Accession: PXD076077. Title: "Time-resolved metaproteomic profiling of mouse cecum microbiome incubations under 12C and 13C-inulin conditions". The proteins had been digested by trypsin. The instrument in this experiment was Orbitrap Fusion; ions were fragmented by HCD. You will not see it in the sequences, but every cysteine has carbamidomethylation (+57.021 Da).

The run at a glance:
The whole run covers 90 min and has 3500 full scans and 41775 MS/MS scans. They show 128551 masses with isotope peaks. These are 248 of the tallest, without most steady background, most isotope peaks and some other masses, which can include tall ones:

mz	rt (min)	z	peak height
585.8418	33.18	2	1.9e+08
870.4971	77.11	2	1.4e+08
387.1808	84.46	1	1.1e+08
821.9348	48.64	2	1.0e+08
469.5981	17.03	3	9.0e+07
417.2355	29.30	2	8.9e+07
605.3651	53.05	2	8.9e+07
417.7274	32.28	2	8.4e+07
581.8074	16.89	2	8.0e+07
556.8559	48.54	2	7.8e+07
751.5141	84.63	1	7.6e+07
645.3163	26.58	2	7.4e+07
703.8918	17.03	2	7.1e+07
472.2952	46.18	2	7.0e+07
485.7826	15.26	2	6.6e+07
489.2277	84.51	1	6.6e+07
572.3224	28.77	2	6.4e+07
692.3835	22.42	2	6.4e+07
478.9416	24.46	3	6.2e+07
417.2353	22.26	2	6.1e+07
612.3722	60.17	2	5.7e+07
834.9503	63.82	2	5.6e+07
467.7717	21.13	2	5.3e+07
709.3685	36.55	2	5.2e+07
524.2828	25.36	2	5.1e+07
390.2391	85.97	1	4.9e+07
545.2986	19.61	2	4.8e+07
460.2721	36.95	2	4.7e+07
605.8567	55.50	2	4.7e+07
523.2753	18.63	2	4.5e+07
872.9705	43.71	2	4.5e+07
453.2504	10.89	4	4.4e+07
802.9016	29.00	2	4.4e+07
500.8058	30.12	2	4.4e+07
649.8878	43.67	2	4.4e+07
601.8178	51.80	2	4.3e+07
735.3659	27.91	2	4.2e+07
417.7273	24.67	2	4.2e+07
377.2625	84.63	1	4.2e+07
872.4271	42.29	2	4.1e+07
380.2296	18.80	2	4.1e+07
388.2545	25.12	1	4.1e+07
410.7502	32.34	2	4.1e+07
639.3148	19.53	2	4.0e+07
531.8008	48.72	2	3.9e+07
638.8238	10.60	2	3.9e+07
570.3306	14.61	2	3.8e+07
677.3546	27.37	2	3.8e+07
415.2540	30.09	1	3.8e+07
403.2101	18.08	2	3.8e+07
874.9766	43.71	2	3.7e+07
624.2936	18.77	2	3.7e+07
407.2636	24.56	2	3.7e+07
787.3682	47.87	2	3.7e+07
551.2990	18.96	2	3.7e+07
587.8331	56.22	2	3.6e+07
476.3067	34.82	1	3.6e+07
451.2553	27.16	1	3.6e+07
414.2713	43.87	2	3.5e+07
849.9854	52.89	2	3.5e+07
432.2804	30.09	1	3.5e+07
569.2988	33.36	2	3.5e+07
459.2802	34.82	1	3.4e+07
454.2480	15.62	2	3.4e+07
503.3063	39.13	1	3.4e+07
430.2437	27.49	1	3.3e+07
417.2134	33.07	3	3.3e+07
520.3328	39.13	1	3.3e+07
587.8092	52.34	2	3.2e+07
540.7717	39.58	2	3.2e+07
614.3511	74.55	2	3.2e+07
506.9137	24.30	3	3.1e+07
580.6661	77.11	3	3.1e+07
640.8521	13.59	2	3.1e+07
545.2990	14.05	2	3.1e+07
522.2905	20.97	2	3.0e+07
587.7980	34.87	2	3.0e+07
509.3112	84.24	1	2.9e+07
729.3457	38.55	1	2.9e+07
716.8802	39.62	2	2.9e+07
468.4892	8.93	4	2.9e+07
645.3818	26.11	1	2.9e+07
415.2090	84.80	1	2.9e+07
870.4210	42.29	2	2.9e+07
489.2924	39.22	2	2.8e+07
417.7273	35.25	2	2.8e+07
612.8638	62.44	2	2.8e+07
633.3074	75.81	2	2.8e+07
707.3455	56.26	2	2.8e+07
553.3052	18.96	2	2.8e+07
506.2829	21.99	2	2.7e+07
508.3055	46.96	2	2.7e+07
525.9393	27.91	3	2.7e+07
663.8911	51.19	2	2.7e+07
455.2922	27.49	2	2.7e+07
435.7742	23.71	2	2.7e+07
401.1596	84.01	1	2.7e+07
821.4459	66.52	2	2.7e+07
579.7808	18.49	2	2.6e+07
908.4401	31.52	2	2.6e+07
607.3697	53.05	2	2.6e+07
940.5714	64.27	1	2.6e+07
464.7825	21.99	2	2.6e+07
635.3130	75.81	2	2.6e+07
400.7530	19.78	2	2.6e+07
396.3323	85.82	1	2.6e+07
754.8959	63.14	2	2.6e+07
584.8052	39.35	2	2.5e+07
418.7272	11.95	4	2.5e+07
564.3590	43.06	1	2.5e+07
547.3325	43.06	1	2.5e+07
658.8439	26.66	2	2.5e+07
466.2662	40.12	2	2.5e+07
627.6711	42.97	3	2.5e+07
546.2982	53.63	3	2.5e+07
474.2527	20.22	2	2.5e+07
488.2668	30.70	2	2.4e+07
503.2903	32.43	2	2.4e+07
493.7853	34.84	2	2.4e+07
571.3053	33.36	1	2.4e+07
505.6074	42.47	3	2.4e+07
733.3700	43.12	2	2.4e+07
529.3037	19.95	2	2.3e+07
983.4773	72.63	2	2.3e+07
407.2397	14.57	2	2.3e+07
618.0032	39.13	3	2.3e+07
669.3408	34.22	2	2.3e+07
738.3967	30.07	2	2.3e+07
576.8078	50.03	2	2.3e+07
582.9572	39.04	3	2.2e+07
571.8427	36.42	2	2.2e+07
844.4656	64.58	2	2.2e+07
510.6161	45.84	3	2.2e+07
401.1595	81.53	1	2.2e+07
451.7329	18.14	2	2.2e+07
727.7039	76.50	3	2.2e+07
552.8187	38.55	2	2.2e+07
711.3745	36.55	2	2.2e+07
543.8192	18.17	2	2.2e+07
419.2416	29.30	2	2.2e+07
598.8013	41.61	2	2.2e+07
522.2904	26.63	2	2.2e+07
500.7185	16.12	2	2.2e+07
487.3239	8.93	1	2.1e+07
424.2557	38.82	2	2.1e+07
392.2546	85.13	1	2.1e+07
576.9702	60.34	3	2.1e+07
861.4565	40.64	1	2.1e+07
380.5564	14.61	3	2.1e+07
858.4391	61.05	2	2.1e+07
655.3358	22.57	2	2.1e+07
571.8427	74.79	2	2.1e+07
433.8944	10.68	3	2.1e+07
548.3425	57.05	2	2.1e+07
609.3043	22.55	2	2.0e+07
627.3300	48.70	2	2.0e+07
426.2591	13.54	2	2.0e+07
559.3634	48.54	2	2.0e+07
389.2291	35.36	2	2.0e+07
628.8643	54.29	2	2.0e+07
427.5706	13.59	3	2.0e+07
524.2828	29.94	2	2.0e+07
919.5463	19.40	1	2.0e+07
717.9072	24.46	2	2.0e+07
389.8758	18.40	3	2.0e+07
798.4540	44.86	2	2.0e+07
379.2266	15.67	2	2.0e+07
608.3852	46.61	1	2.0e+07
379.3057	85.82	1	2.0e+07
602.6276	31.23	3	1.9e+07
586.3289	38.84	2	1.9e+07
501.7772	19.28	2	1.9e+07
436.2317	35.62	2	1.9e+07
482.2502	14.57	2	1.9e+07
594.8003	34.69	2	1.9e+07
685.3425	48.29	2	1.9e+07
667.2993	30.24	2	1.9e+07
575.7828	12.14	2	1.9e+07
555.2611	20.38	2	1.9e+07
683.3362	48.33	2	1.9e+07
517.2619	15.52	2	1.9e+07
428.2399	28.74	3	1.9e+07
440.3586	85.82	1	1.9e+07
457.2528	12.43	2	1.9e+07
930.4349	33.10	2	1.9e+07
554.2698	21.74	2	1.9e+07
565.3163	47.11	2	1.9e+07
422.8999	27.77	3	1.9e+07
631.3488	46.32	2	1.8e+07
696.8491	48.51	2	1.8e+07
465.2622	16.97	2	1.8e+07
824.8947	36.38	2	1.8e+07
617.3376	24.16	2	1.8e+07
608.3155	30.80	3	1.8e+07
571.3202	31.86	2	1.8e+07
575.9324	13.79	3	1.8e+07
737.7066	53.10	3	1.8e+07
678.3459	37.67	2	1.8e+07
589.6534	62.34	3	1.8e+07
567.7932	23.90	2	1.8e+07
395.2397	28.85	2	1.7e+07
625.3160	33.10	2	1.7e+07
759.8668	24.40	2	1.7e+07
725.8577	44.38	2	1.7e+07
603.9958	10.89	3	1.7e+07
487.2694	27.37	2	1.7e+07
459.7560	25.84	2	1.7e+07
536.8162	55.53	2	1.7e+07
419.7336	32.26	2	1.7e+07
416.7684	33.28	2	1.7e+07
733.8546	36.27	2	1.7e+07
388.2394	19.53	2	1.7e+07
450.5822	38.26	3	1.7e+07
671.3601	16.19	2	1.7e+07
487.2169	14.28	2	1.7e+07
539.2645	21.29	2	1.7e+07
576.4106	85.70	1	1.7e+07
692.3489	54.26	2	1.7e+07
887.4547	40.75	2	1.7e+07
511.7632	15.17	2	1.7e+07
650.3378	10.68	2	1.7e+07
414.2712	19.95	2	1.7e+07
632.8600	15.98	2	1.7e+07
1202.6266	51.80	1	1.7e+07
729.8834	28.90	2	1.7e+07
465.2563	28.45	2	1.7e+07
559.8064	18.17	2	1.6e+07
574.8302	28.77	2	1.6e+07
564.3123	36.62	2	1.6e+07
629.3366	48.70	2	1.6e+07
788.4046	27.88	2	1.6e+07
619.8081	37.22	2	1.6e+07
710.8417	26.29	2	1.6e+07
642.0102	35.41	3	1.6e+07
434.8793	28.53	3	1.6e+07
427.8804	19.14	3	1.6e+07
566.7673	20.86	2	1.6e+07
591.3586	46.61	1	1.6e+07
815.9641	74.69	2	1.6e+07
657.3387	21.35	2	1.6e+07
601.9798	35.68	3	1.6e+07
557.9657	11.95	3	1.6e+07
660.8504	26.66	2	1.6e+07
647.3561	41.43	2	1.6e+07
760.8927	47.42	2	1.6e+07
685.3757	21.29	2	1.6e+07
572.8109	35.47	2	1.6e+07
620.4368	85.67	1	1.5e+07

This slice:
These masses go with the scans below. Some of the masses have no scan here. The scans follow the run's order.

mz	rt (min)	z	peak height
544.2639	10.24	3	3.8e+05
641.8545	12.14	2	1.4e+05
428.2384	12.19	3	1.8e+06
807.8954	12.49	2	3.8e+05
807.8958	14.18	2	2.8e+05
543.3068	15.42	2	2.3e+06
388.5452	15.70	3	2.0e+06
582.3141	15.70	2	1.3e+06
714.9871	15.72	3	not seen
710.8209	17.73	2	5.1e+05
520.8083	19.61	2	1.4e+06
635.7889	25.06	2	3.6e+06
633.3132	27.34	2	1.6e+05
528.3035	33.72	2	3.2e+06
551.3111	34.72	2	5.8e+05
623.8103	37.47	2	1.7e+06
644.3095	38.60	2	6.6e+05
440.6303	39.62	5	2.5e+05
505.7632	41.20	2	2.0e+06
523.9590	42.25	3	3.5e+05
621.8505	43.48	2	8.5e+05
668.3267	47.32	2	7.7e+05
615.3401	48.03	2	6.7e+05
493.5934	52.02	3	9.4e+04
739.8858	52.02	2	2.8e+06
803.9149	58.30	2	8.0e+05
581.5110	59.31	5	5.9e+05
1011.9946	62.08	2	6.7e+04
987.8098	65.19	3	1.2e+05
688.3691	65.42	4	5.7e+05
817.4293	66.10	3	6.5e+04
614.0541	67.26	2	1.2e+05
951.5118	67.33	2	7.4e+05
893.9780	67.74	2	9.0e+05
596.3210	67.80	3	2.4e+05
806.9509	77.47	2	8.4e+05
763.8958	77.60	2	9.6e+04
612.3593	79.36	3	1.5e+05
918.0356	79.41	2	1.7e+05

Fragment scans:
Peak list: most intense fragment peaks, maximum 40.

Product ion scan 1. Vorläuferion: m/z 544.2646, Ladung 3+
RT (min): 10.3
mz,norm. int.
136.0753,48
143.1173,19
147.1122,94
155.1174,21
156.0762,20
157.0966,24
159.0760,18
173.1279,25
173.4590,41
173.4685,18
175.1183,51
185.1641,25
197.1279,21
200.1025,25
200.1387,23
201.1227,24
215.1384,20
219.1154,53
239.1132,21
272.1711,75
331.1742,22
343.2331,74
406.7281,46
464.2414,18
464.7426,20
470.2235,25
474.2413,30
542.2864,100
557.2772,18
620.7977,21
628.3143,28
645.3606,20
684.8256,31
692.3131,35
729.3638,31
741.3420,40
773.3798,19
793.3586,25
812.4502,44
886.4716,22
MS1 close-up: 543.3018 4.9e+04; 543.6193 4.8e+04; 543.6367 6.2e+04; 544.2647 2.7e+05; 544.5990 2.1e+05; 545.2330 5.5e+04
Candidates, best first: {"M(ox)VVQHNLTAM(ox)NANR": 0.80, "M(ox)VVQHNLTAMNSNR": 0.10}
Different peptides fit this precursor.
Fragment assignments (top candidate): 175.1183 (y1), 692.3131 (y6), 793.3586 (y7), 474.2413 (b4), 557.2772 (y5-CH4SO), 628.3143 (y6-CH4SO), 729.3638 (y7-CH4SO), 219.1154 (a2)

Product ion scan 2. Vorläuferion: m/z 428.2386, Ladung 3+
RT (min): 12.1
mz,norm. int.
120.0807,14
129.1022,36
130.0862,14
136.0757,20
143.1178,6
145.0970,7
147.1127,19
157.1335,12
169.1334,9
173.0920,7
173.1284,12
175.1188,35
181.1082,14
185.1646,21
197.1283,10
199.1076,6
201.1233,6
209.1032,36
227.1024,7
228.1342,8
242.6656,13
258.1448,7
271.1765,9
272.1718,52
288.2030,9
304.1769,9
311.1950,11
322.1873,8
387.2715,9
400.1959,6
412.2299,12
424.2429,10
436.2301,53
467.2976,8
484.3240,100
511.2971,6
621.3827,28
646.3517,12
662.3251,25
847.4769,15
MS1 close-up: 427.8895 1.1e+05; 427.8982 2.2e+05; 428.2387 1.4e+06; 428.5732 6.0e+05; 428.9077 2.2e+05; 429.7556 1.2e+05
Candidates, best first: {"HALNPEHPVLR": 0.99}
Fragment assignments: 175.1188 (y1), 288.2030 (y2), 387.2715 (y3), 484.3240 (y4), 242.6656 (y4 2+), 621.3827 (y5), 311.1950 (y5 2+), 847.4769 (y7), 424.2429 (y7 2+), 209.1032 (b2), 322.1873 (b3), 436.2301 (b4), 662.3251 (b6), 400.1959 (b7 2+), 271.1765 (y2-NH3), 467.2976 (y4-NH3), 304.1769 (b3-H2O), 181.1082 (a2), 169.1334 (internal PV-CO), 197.1283 (internal PV), 199.1076 (internal PE-CO), 227.1024 (internal PE), 228.1342 (internal LN)

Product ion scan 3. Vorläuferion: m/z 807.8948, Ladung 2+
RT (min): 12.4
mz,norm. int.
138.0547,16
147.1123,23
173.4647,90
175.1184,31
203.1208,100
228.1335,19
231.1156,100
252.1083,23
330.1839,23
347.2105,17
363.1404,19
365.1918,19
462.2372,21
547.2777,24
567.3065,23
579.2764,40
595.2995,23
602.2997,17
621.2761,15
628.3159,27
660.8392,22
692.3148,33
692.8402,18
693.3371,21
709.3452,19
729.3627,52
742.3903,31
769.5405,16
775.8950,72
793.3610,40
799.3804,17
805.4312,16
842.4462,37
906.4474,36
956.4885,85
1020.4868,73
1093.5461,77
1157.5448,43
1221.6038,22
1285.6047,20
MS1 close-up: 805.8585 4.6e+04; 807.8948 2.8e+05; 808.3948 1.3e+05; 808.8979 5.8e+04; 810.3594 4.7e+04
Candidates, best first: unidentified

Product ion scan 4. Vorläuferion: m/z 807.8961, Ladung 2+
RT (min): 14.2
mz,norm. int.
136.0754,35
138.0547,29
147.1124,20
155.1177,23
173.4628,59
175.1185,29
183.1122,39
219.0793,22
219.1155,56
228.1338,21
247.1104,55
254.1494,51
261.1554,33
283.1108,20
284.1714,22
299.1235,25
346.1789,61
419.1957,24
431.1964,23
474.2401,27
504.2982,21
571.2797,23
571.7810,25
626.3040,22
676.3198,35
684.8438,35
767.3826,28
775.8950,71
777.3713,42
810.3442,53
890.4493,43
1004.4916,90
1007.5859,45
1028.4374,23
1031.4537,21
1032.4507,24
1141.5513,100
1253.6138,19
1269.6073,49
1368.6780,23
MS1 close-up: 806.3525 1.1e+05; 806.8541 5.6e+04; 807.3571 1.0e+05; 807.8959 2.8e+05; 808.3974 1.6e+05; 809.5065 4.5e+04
Candidates, best first: {"M(ox)VVQHNLTAMNANR": 0.99}
Fragment assignments: 175.1185 (y1), 676.3198 (y6), 777.3713 (y7), 890.4493 (y8), 1004.4916 (y9), 1269.6073 (y11), 1368.6780 (y12), 684.8438 (y12 2+), 247.1104 (b2), 346.1789 (b3), 474.2401 (b4), 1141.5513 (b10), 571.2797 (b10 2+), 626.3040 (y11-H2O 2+), 183.1122 (b2-CH4SO), 219.1155 (a2), 775.8950 (p-CH4SO 2+), 228.1338 (internal VQ), 571.7810 (b10 2+ iso1)

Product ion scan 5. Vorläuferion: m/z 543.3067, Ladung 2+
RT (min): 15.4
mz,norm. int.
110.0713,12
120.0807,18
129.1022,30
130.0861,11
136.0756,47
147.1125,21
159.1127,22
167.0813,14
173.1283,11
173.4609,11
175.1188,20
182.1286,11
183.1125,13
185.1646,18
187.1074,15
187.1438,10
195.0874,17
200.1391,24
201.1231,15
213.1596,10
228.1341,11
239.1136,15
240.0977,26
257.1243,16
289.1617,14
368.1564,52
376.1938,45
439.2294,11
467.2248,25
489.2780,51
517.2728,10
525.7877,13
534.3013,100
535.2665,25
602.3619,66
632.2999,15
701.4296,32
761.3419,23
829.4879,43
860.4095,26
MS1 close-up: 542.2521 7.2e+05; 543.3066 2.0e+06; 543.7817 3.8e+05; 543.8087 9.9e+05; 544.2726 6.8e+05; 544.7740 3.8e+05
Candidates, best first: {"QQQVLLSGGR": 0.99}
Fragment assignments: 175.1188 (y1), 289.1617 (y3), 376.1938 (y4), 489.2780 (y5), 602.3619 (y6), 701.4296 (y7), 829.4879 (y8), 257.1243 (b2), 239.1136 (b2-H2O), 240.0977 (b2-NH3), 368.1564 (b3-NH3), 467.2248 (b4-NH3), 534.3013 (p-H2O 2+), 173.1283 (internal LS-CO), 183.1125 (internal LS-H2O), 185.1646 (internal VL-CO), 200.1391 (internal QV-CO), 201.1231 (internal LS), 213.1596 (internal VL), 228.1341 (internal QV)

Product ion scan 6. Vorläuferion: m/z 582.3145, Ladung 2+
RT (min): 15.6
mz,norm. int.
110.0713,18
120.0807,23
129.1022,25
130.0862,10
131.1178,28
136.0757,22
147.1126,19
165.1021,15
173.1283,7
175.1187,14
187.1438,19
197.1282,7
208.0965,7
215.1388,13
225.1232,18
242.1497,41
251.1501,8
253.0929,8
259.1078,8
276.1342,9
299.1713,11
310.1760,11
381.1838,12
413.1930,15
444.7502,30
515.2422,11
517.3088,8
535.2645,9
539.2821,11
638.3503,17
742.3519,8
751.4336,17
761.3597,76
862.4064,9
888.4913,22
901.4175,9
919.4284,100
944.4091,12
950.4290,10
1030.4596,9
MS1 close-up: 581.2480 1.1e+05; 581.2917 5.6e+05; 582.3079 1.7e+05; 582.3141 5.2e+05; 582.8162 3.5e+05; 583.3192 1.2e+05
Candidates, best first: {"FQHLVAGTYK": 0.99}
Fragment assignments: 147.1126 (y1), 310.1760 (y2), 539.2821 (y5), 638.3503 (y6), 751.4336 (y7), 888.4913 (y8), 444.7502 (y8 2+), 276.1342 (b2), 413.1930 (b3), 129.1022 (y1-H2O), 130.0862 (y1-NH3), 259.1078 (b2-NH3), 110.0713 (Imm-H), 120.0807 (Imm-F), 136.0757 (Imm-Y)
Probably co-isolated: LQGTPECSLR, charge 2, m/z 580.79; its peaks: 175.1187 (y1), 242.1497 (b2), 299.1713 (b3), 535.2645 (y4), 761.3597 (y6), 862.4064 (y7), 919.4284 (y8)

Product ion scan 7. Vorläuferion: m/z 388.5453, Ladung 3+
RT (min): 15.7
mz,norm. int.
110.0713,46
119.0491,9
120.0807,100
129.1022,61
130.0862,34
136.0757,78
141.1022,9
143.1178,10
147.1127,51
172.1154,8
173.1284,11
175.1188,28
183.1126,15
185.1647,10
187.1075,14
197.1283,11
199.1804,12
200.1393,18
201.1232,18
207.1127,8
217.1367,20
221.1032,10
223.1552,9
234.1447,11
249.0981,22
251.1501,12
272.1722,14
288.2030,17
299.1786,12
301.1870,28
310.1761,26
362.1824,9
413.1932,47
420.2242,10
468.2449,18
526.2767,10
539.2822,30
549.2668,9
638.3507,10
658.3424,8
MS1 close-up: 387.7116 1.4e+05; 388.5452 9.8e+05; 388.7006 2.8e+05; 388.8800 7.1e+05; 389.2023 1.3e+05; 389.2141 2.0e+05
Same neutral mass as scan 6, in a different charge state and at about the same time. The peaks in common include scan 6's b3, y1, y2, y5 and y6.
Candidates, best first: {"FQHLVAGTYK": 0.99}
Fragment assignments: 147.1127 (y1), 310.1761 (y2), 468.2449 (y4), 539.2822 (y5), 638.3507 (y6), 251.1501 (y7 3+), 413.1932 (b3), 526.2767 (b4), 129.1022 (y1-H2O), 130.0862 (y1-NH3), 110.0713 (Imm-H), 120.0807 (Imm-F), 136.0757 (Imm-Y)

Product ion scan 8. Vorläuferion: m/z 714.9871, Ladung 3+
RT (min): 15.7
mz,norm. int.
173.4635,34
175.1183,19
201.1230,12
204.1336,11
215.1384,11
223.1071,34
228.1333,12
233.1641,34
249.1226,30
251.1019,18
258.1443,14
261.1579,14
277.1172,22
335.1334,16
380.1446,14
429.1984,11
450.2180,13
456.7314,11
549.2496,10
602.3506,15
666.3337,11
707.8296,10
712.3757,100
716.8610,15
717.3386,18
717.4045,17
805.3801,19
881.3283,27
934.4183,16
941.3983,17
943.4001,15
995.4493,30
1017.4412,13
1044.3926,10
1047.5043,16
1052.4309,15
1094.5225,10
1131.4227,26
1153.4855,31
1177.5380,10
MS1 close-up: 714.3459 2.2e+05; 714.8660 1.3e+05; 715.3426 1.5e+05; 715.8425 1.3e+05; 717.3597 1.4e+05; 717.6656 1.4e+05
Candidates, best first: {"IFKEEHQVSYGDCDETGK with an M+1 precursor": 0.90}
Fragment assignments: 204.1336 (y2), 549.2496 (y5), 881.3283 (y8), 1044.3926 (y9), 1131.4227 (y10), 941.3983 (y16 2+), 261.1579 (b2), 456.7314 (b7 2+), 717.3386 (b12 2+), 233.1641 (a2)

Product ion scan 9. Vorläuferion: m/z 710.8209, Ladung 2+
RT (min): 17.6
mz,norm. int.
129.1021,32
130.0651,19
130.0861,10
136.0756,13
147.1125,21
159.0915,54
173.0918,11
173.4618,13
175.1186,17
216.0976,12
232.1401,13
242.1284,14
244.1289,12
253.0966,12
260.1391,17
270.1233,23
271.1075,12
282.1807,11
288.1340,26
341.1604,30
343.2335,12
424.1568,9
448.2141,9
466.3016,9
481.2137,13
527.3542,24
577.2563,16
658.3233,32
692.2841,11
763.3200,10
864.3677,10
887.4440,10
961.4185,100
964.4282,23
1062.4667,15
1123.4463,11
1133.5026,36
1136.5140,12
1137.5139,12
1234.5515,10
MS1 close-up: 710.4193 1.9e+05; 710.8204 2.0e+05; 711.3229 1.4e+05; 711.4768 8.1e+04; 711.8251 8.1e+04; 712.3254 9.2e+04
Candidates, best first: {"WTATPTADESEGR": 0.99}
Fragment assignments: 175.1186 (y1), 232.1401 (y2), 448.2141 (y4), 577.2563 (y5), 692.2841 (y6), 763.3200 (y7), 864.3677 (y8), 961.4185 (y9), 481.2137 (y9 2+), 1062.4667 (y10), 1133.5026 (y11), 1234.5515 (y12), 288.1340 (b2), 658.3233 (b6), 270.1233 (b2-H2O), 341.1604 (b3-H2O), 260.1391 (a2), 173.0918 (internal TA), 159.0915 (Imm-W)

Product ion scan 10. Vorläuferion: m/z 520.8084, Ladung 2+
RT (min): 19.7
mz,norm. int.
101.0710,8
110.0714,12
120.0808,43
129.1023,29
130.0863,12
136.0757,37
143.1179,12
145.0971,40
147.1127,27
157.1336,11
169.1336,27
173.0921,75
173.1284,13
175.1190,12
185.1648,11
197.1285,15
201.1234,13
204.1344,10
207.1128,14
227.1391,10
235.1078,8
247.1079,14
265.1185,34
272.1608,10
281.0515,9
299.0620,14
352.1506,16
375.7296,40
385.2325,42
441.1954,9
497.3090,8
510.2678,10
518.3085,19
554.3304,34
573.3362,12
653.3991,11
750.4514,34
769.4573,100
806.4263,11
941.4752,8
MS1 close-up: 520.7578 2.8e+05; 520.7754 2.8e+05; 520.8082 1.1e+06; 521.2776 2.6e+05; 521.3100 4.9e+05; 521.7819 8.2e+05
Candidates, best first: {"TAVPVQNALK": 0.90}
Fragment assignments: 147.1127 (y1), 573.3362 (y5), 769.4573 (y7), 385.2325 (y7 2+), 173.0921 (b2), 272.1608 (b3), 129.1023 (y1-H2O), 130.0863 (y1-NH3), 145.0971 (a2), 510.2678 (internal PVQNA), 101.0710 (Imm-Q)

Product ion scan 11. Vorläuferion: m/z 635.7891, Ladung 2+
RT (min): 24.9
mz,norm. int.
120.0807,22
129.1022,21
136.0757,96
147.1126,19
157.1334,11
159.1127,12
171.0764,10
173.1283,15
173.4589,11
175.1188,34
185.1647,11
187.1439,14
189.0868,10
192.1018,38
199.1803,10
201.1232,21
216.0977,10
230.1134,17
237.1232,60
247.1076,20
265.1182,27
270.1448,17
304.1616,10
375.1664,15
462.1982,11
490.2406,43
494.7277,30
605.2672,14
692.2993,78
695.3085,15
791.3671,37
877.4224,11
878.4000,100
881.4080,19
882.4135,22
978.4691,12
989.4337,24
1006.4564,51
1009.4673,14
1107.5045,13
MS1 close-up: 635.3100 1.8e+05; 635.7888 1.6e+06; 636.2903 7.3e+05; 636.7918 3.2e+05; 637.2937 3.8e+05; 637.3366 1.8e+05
Candidates, best first: {"YTQSVSDWER": 0.99}
Fragment assignments: 175.1188 (y1), 304.1616 (y2), 490.2406 (y3), 605.2672 (y4), 692.2993 (y5), 791.3671 (y6), 878.4000 (y7), 1006.4564 (y8), 1107.5045 (y9), 265.1182 (b2), 989.4337 (y8-NH3), 494.7277 (y8-H2O 2+), 247.1076 (b2-H2O), 375.1664 (b3-H2O), 462.1982 (b4-H2O), 237.1232 (a2), 216.0977 (internal QS), 230.1134 (internal TQ), 136.0757 (Imm-Y)

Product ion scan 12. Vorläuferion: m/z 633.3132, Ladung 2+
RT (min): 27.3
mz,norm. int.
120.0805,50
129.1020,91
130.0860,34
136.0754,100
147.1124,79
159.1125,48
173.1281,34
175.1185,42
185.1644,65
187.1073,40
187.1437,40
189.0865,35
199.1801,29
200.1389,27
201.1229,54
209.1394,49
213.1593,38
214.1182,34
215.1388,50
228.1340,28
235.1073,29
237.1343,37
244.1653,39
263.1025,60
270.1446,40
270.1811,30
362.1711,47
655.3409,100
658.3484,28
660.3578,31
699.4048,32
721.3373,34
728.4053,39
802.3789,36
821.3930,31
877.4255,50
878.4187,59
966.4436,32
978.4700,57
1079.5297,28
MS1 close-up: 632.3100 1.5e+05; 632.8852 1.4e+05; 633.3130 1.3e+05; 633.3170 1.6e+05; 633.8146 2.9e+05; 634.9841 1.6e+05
Candidates, best first: {"FDVVM(ox)PADQPK with an M+3 precursor": 0.99}
Fragment assignments: 147.1124 (y1), 244.1653 (y2), 655.3409 (y6), 802.3789 (y7), 263.1025 (b2), 362.1711 (b3), 129.1020 (y1-H2O), 130.0860 (y1-NH3), 235.1073 (a2), 120.0805 (Imm-F)

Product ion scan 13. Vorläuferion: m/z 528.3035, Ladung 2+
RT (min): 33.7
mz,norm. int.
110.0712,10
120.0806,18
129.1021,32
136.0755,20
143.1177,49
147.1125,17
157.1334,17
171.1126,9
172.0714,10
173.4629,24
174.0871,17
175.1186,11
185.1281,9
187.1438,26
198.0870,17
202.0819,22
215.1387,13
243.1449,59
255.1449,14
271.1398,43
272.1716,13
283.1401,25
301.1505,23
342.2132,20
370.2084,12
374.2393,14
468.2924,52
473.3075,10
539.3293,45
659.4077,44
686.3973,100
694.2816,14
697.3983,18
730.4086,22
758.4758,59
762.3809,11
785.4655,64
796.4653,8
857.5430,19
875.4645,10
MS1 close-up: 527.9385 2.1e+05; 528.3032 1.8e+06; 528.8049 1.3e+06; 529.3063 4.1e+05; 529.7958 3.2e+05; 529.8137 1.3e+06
Candidates, best first: {"GGGVVFAPVPR": 0.99}
Fragment assignments: 175.1186 (y1), 272.1716 (y2), 468.2924 (y4), 539.3293 (y5), 686.3973 (y6), 785.4655 (y7), 172.0714 (b3), 271.1398 (b4), 370.2084 (b5), 255.1449 (y2-NH3), 243.1449 (a4), 342.2132 (a5), 120.0806 (Imm-F)

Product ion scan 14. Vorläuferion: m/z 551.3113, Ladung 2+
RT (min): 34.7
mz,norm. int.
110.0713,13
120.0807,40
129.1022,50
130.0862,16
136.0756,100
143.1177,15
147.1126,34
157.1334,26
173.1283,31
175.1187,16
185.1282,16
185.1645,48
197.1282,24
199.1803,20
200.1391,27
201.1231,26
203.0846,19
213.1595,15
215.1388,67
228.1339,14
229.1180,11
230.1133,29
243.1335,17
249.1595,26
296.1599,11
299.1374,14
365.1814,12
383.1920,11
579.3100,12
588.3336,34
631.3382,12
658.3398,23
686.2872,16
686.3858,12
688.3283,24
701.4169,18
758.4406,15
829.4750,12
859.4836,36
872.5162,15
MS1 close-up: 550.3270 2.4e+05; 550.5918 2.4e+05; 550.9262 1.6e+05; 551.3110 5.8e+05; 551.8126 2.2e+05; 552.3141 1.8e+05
Candidates, best first: {"EITGLGLAEAK": 0.65, "LEASLEQLAK": 0.35}
Different peptides fit this precursor.
Fragment assignments (top candidate): 147.1126 (y1), 588.3336 (y6), 701.4169 (y7), 758.4406 (y8), 859.4836 (y9), 243.1335 (b2), 129.1022 (y1-H2O), 130.0862 (y1-NH3), 200.1391 (y2-H2O), 201.1231 (y2-NH3), 383.1920 (b4-H2O), 215.1388 (a2), 228.1339 (internal GLG)

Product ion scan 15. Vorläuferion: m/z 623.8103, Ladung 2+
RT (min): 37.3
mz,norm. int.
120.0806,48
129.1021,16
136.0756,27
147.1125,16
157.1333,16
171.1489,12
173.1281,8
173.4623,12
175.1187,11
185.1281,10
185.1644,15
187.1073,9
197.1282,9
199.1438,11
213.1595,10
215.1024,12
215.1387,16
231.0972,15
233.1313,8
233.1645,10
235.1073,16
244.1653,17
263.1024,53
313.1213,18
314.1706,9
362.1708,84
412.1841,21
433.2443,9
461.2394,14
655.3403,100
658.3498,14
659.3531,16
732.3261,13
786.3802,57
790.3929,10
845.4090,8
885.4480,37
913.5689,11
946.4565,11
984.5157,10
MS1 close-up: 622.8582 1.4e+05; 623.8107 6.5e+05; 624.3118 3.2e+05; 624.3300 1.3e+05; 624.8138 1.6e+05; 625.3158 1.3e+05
Candidates, best first: {"FDVVMPADQPK": 0.99}
Fragment assignments: 147.1125 (y1), 244.1653 (y2), 655.3403 (y6), 786.3802 (y7), 885.4480 (y8), 984.5157 (y9), 263.1024 (b2), 362.1708 (b3), 461.2394 (b4), 129.1021 (y1-H2O), 235.1073 (a2), 433.2443 (a4), 171.1489 (internal VV-CO), 187.1073 (internal DV-CO), 199.1438 (internal VV), 215.1024 (internal DV), 314.1706 (internal DVV), 412.1841 (internal PADQ), 120.0806 (Imm-F)

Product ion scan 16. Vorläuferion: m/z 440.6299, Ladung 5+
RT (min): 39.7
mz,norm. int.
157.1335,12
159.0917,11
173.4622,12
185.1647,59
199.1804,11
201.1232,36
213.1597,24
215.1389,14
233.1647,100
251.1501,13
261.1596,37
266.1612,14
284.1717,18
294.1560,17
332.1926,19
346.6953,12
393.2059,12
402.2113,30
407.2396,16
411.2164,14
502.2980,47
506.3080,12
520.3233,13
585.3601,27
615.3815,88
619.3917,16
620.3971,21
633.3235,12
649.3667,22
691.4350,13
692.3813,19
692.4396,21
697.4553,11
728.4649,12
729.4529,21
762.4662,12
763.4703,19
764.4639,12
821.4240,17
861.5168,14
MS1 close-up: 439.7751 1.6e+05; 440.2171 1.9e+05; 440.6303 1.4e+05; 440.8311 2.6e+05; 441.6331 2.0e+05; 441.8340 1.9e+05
Candidates, best first: {"LVVGHILECEDIEGTHLHK": 0.45, "IVVGHILECEDIEGTHLHK": 0.45}
Mass alone cannot separate the I and L versions.
Fragment assignments (top candidate): 284.1717 (y2), 692.3813 (y6), 346.6953 (y6 2+), 821.4240 (y7), 411.2164 (y7 2+), 213.1597 (b2), 506.3080 (b5), 619.3917 (b6), 861.5168 (b8), 266.1612 (y2-H2O), 402.2113 (y7-H2O 2+), 185.1647 (a2), 294.1560 (internal VGH), 407.2396 (internal VGHI)

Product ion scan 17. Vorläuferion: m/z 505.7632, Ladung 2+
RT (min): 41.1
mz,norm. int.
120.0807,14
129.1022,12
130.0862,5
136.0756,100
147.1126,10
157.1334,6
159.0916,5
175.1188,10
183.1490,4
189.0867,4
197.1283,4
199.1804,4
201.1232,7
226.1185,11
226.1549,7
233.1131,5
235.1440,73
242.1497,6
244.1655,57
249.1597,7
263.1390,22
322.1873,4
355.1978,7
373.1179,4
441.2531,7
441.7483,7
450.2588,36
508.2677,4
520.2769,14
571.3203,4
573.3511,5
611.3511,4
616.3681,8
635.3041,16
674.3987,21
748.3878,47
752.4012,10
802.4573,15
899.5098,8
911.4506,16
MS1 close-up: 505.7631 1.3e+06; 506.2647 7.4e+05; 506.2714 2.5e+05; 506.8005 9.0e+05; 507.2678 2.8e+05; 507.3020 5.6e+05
Candidates, best first: {"VYLDFEPK": 0.99}
Fragment assignments: 147.1126 (y1), 244.1655 (y2), 520.2769 (y4), 635.3041 (y5), 748.3878 (y6), 911.4506 (y7), 263.1390 (b2), 129.1022 (y1-H2O), 130.0862 (y1-NH3), 226.1549 (y2-H2O), 355.1978 (y3-H2O), 235.1440 (a2), 120.0807 (Imm-F), 136.0756 (Imm-Y)

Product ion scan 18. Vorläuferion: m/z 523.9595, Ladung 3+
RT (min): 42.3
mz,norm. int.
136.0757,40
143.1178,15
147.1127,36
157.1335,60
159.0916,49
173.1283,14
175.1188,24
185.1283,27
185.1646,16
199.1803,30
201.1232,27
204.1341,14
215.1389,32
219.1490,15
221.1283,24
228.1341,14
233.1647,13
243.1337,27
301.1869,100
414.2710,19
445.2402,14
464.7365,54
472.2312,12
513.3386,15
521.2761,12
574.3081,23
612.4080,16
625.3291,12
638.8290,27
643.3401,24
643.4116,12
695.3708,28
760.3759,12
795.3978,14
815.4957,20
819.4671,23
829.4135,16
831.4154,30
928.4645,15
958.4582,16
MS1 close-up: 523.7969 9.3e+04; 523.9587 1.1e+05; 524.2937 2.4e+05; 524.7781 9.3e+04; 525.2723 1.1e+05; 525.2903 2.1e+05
Candidates, best first: {"KGTSAPTWEVVIPGK": 0.99}
Fragment assignments: 147.1127 (y1), 204.1341 (y2), 301.1869 (y3), 414.2710 (y4), 513.3386 (y5), 612.4080 (y6), 445.2402 (b5), 643.3401 (b7), 829.4135 (b8), 958.4582 (b9), 625.3291 (b7-H2O), 159.0916 (Imm-W)

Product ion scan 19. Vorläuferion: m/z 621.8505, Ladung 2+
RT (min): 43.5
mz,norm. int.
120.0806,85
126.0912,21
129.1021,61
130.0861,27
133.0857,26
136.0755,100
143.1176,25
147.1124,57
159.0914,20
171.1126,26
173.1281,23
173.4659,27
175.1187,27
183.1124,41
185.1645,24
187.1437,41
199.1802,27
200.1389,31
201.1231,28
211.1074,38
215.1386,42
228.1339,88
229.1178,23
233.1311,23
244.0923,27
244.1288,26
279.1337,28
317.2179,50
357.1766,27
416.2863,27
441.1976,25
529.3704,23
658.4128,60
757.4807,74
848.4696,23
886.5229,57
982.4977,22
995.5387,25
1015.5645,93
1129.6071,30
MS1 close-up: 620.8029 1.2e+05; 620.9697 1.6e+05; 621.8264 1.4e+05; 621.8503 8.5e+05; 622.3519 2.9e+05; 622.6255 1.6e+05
Candidates, best first: {"INEEVEIVGIK": 0.99}
Fragment assignments: 147.1124 (y1), 317.2179 (y3), 416.2863 (y4), 529.3704 (y5), 658.4128 (y6), 757.4807 (y7), 886.5229 (y8), 1015.5645 (y9), 1129.6071 (y10), 228.1339 (b2), 357.1766 (b3), 129.1021 (y1-H2O), 130.0861 (y1-NH3), 211.1074 (b2-NH3), 200.1389 (a2), 143.1176 (internal GI-CO), 171.1126 (internal GI), 201.1231 (internal EV-CO), 229.1178 (internal EV), 244.0923 (internal NE)

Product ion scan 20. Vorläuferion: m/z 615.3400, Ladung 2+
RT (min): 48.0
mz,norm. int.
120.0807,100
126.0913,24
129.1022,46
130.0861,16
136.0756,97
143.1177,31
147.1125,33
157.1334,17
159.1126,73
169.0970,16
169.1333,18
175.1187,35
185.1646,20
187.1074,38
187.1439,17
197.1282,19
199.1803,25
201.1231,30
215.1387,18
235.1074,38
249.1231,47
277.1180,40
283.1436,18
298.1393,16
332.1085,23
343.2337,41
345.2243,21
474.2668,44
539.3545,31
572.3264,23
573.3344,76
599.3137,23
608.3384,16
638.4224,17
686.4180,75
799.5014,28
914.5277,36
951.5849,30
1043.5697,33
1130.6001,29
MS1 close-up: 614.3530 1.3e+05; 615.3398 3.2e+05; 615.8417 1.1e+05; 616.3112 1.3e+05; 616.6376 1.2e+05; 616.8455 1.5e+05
Candidates, best first: {"VSEDLLVEAVR": 0.99}
Fragment assignments: 175.1187 (y1), 345.2243 (y3), 474.2668 (y4), 573.3344 (y5), 686.4180 (y6), 799.5014 (y7), 914.5277 (y8), 1043.5697 (y9), 1130.6001 (y10), 187.1074 (b2), 169.0970 (b2-H2O), 298.1393 (b3-H2O), 159.1126 (a2), 332.1085 (internal SED)

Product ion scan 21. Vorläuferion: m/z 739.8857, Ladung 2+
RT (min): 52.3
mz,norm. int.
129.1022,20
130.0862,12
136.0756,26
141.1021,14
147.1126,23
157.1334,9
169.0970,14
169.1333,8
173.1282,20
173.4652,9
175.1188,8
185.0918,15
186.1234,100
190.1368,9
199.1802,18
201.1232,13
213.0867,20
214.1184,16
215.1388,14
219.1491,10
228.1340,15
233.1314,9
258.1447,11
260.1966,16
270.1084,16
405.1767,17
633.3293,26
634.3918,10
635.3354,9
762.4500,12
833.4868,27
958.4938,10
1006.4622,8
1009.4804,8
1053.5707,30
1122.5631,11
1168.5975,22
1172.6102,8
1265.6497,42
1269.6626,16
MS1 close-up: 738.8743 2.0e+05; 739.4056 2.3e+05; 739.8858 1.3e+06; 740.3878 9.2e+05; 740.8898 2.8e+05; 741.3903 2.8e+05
Candidates, best first: {"NVPDGYAQNFLIK": 0.99}
Fragment assignments: 147.1126 (y1), 260.1966 (y2), 634.3918 (y5), 762.4500 (y6), 833.4868 (y7), 1053.5707 (y9), 1168.5975 (y10), 1265.6497 (y11), 633.3293 (y11 2+), 214.1184 (b2), 129.1022 (y1-H2O), 130.0862 (y1-NH3), 186.1234 (a2), 185.0918 (internal PD-CO), 213.0867 (internal PD), 270.1084 (internal PDG), 136.0756 (Imm-Y)

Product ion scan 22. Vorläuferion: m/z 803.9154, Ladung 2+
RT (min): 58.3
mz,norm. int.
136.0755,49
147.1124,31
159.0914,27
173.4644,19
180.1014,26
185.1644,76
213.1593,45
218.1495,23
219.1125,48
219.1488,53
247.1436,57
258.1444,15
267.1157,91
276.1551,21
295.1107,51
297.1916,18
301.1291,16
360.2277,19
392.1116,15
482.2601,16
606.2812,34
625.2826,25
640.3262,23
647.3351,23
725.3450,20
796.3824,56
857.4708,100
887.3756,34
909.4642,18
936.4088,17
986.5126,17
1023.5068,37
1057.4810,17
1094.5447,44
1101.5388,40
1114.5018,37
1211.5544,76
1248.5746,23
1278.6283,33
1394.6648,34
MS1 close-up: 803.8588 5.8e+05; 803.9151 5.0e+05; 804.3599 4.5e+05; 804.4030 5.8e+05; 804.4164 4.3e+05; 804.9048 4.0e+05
Candidates, best first: {"VLGGWANIANEYATK": 0.99}
Fragment assignments: 147.1124 (y1), 482.2601 (y4), 725.3450 (y6), 796.3824 (y7), 909.4642 (y8), 1023.5068 (y9), 1094.5447 (y10), 1394.6648 (y13), 213.1593 (b2), 185.1644 (a2), 301.1291 (internal GGW), 136.0755 (Imm-Y), 159.0914 (Imm-W)
Probably co-isolated: YMTPGGIFDAYDEK, charge 2, m/z 803.86; its peaks: 276.1551 (y2), 295.1107 (b2), 625.2826 (y5), 887.3756 (y7), 1057.4810 (y9), 1114.5018 (y10), 1211.5544 (y11)

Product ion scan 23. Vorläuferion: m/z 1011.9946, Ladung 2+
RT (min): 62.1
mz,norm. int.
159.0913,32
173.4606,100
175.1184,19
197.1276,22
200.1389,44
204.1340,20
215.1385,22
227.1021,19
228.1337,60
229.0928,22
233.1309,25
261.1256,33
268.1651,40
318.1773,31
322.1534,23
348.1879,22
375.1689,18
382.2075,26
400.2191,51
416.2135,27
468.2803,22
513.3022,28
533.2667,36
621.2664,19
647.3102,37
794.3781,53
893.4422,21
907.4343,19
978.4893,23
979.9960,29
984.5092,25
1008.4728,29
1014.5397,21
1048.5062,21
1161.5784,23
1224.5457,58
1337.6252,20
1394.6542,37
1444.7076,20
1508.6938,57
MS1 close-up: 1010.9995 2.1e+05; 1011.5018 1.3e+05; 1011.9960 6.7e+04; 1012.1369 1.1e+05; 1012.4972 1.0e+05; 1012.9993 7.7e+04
Candidates, best first: {"M(ox)LNTESGLLGLSGISPDM(ox)R": 0.90}
Fragment assignments: 175.1184 (y1), 322.1534 (y2), 621.2664 (y5), 1048.5062 (y10), 261.1256 (b2), 375.1689 (b3), 984.5092 (y10-CH4SO), 197.1276 (b2-CH4SO), 233.1309 (a2), 979.9960 (p-CH4SO 2+)

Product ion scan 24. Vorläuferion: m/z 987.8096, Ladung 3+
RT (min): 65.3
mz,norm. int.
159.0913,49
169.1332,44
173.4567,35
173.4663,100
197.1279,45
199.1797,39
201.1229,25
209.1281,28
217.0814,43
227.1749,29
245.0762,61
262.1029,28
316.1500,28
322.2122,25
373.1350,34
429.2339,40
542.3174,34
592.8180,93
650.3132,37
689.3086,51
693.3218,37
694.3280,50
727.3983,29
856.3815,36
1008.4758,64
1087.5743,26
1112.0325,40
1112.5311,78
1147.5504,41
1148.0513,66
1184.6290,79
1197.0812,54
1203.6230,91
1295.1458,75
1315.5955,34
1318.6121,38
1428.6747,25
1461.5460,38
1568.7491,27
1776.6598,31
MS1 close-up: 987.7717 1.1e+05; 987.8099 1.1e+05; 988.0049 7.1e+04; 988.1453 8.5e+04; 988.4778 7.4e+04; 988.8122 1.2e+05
Candidates, best first: {"DEQPVVAGPYTVHSYDPNGAWVLYQR": 0.90}
Fragment assignments: 1203.6230 (y10), 1568.7491 (y13), 1112.0325 (y19 2+), 1147.5504 (y20 2+), 1197.0812 (y21 2+), 1295.1458 (y23 2+), 245.0762 (b2), 373.1350 (b3), 650.3132 (b6-H2O), 217.0814 (a2), 159.0913 (Imm-W), 1112.5311 (y19 2+ iso1), 1148.0513 (y20 2+ iso1)

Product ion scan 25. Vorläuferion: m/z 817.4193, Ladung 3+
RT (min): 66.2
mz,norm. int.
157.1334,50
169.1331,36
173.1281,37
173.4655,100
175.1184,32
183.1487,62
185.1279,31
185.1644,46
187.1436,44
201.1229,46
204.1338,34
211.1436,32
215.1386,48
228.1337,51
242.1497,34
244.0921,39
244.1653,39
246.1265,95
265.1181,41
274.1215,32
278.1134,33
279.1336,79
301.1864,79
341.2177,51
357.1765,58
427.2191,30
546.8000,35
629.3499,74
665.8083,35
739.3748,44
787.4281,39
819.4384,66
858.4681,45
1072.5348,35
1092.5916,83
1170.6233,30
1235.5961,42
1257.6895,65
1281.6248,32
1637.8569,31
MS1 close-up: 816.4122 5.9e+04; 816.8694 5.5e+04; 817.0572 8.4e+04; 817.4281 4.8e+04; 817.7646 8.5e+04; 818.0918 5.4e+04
Candidates, best first: {"AAYDGTLAIDKDVANAAIDNAVAGK with an M+3 precursor": 0.55, "another sequence or form": 0.45}
Fragment assignments: 204.1338 (y2), 787.4281 (y8), 858.4681 (y9)

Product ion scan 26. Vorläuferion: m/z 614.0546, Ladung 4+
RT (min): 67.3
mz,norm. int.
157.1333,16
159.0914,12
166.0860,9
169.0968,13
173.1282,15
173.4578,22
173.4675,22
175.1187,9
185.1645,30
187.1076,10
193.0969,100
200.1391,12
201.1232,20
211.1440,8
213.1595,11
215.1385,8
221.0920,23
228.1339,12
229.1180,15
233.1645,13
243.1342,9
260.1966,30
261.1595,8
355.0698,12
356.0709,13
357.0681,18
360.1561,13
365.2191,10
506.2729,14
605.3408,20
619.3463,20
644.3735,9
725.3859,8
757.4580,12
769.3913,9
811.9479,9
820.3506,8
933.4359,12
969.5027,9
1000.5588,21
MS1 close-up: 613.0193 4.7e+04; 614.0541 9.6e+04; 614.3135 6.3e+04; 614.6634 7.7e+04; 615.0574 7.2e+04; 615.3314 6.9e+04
Candidates, best first: {"GYEPAIENEASHHWVLPFDLK with an M+1 precursor": 0.60, "another sequence or form": 0.40}
Fragment assignments: 260.1966 (y2), 619.3463 (y5), 725.3859 (y12 2+), 221.0920 (b2), 1000.5588 (y8-NH3), 193.0969 (a2), 360.1561 (internal PFD), 159.0914 (Imm-W)

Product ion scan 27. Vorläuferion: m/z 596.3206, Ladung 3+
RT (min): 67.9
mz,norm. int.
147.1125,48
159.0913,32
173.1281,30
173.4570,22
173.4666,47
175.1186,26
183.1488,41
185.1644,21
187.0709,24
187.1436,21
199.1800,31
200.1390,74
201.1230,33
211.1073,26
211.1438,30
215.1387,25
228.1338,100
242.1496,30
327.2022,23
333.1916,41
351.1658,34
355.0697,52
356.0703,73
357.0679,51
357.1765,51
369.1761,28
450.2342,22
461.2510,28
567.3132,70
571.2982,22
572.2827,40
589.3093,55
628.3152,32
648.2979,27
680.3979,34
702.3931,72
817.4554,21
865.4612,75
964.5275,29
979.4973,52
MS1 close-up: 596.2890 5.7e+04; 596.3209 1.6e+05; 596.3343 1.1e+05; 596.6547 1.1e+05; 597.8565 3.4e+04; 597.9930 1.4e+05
Candidates, best first: {"VQEPIIQNYIQQWK": 0.99}
Fragment assignments: 147.1125 (y1), 333.1916 (y2), 461.2510 (y3), 589.3093 (y4), 702.3931 (y5), 865.4612 (y6), 979.4973 (y7), 228.1338 (b2), 357.1765 (b3), 567.3132 (b5), 680.3979 (b6), 571.2982 (y4-H2O), 572.2827 (y4-NH3), 211.1073 (b2-NH3), 200.1390 (a2), 183.1488 (internal PI-CO), 211.1438 (internal PI), 242.1496 (internal IQ), 159.0913 (Imm-W)

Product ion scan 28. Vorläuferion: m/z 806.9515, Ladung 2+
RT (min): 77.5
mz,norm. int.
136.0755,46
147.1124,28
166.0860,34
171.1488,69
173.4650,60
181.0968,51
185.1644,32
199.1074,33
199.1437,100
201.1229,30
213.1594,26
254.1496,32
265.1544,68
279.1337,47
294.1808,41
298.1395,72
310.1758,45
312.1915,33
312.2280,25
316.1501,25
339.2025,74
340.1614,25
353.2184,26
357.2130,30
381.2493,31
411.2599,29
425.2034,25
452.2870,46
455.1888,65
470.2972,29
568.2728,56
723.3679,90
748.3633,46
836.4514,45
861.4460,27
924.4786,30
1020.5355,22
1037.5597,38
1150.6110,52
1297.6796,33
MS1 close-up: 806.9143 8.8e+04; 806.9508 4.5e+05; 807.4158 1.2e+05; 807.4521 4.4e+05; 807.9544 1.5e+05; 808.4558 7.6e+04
Candidates, best first: {"VVISAPAGNDLPTIVF": 0.90}
Fragment assignments: 166.0860 (y1), 265.1544 (y2), 199.1437 (b2), 312.2280 (b3), 470.2972 (b5), 924.4786 (b10), 1037.5597 (b11), 381.2493 (b4-H2O), 452.2870 (b5-H2O), 1020.5355 (b11-NH3), 171.1488 (a2), 294.1808 (internal LPT-H2O), 312.1915 (internal LPT), 340.1614 (internal PAGN), 411.2599 (internal PTIV), 455.1888 (internal PAGND), 568.2728 (internal PAGNDL)

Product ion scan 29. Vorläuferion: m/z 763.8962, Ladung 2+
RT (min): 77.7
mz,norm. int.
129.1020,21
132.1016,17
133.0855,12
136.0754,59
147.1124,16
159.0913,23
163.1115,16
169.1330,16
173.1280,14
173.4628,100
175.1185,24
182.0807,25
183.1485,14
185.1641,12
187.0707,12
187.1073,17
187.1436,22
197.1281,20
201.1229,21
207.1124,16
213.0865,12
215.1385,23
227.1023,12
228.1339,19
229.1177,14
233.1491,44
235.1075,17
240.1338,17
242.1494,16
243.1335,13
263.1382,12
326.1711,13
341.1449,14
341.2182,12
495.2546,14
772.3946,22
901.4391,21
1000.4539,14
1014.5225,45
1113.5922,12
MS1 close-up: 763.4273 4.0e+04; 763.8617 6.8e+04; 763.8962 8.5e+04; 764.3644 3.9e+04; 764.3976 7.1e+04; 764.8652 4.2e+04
Candidates, best first: {"EGLNVLEYFISSR": 0.99}
Fragment assignments: 175.1185 (y1), 772.3946 (y6), 901.4391 (y7), 1014.5225 (y8), 1113.5922 (y9), 187.0707 (b2), 495.2546 (b5-H2O), 136.0754 (Imm-Y)

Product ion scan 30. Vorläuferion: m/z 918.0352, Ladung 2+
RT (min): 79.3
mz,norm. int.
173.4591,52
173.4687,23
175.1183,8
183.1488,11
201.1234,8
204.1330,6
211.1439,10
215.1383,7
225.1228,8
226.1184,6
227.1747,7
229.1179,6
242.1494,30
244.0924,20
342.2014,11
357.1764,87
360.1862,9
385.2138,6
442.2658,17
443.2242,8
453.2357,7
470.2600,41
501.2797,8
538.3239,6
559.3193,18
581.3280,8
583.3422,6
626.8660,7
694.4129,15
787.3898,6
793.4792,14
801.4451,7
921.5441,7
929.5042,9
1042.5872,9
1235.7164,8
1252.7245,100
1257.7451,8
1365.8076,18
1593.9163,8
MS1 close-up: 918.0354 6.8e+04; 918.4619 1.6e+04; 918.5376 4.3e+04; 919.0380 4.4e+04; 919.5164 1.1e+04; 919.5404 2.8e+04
Candidates, best first: {"IQDILPLLQEIVQQGK": 0.99}
Fragment assignments: 204.1330 (y2), 559.3193 (y5), 801.4451 (y7), 929.5042 (y8), 1042.5872 (y9), 1252.7245 (y11), 626.8660 (y11 2+), 1365.8076 (y12), 1593.9163 (y14), 242.1494 (b2), 357.1764 (b3), 470.2600 (b4), 583.3422 (b5), 793.4792 (b7), 443.2242 (y4-NH3), 225.1228 (b2-NH3), 453.2357 (b4-NH3), 442.2658 (a4), 183.1488 (internal LP-CO), 201.1234 (internal DI-CO), 211.1439 (internal LP), 227.1747 (internal IL), 229.1179 (internal DI), 244.0924 (internal QD), 342.2014 (internal DIL), 581.3280 (internal PLLQE), 694.4129 (internal PLLQEI)

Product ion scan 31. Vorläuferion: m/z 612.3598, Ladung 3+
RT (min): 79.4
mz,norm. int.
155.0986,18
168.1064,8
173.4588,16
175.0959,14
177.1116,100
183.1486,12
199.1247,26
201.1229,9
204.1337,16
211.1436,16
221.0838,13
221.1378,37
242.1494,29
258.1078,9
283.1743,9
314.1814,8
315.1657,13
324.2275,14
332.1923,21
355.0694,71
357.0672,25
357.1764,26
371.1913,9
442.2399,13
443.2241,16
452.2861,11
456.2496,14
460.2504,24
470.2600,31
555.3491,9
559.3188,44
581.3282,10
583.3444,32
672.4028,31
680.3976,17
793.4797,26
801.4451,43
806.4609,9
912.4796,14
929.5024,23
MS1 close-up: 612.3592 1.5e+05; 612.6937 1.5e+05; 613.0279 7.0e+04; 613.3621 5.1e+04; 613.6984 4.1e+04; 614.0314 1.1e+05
Same neutral mass as scan 30, in a different charge state and at about the same time. Shared peaks include that scan's b3, b4, b5, b7, y2, y5, y7 and y8.
Candidates, best first: {"IQDILPLLQEIVQQGK": 0.99}
Fragment assignments: 204.1337 (y2), 332.1923 (y3), 460.2504 (y4), 559.3188 (y5), 672.4028 (y6), 801.4451 (y7), 929.5024 (y8), 242.1494 (b2), 357.1764 (b3), 470.2600 (b4), 583.3444 (b5), 680.3976 (b6), 793.4797 (b7), 314.1814 (y3-H2O), 315.1657 (y3-NH3), 442.2399 (y4-H2O), 443.2241 (y4-NH3), 912.4796 (y8-NH3), 456.2496 (y8-H2O 2+), 555.3491 (a5), 183.1486 (internal LP-CO), 211.1436 (internal LP), 258.1078 (internal QE), 324.2275 (internal ILP), 371.1913 (internal LQE), 452.2861 (internal PLLQ), 581.3282 (internal PLLQE)

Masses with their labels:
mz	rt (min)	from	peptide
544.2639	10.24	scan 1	M(ox)VVQHNLTAM(ox)NANR (uncertain)
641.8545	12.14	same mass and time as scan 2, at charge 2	HALNPEHPVLR
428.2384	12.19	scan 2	HALNPEHPVLR
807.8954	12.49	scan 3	not assigned
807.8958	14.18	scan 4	M(ox)VVQHNLTAMNANR
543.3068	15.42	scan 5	QQQVLLSGGR
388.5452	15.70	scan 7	FQHLVAGTYK
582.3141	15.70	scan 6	FQHLVAGTYK
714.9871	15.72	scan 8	IFKEEHQVSYGDCDETGK with an M+1 precursor
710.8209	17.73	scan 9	WTATPTADESEGR
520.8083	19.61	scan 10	TAVPVQNALK
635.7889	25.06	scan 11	YTQSVSDWER
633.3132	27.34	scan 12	FDVVM(ox)PADQPK with an M+3 precursor
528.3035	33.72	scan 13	GGGVVFAPVPR
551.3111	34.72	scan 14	EITGLGLAEAK (uncertain)
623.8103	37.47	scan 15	FDVVMPADQPK
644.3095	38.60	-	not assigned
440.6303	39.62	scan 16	LVVGHILECEDIEGTHLHK (I or L uncertain)
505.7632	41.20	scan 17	VYLDFEPK
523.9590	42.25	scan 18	KGTSAPTWEVVIPGK
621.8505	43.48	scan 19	INEEVEIVGIK
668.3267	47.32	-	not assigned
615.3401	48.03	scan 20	VSEDLLVEAVR
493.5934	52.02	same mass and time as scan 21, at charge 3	NVPDGYAQNFLIK
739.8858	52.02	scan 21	NVPDGYAQNFLIK
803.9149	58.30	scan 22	VLGGWANIANEYATK
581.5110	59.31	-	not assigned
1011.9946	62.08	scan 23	M(ox)LNTESGLLGLSGISPDM(ox)R
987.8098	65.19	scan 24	DEQPVVAGPYTVHSYDPNGAWVLYQR
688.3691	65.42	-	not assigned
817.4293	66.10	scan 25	AAYDGTLAIDKDVANAAIDNAVAGK with an M+3 precursor (uncertain)
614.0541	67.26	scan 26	GYEPAIENEASHHWVLPFDLK with an M+1 precursor (uncertain)
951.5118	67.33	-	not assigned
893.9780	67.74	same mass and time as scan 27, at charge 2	VQEPIIQNYIQQWK
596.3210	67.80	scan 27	VQEPIIQNYIQQWK
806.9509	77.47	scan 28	VVISAPAGNDLPTIVF
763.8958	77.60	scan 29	EGLNVLEYFISSR
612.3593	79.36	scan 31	IQDILPLLQEIVQQGK
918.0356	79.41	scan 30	IQDILPLLQEIVQQGK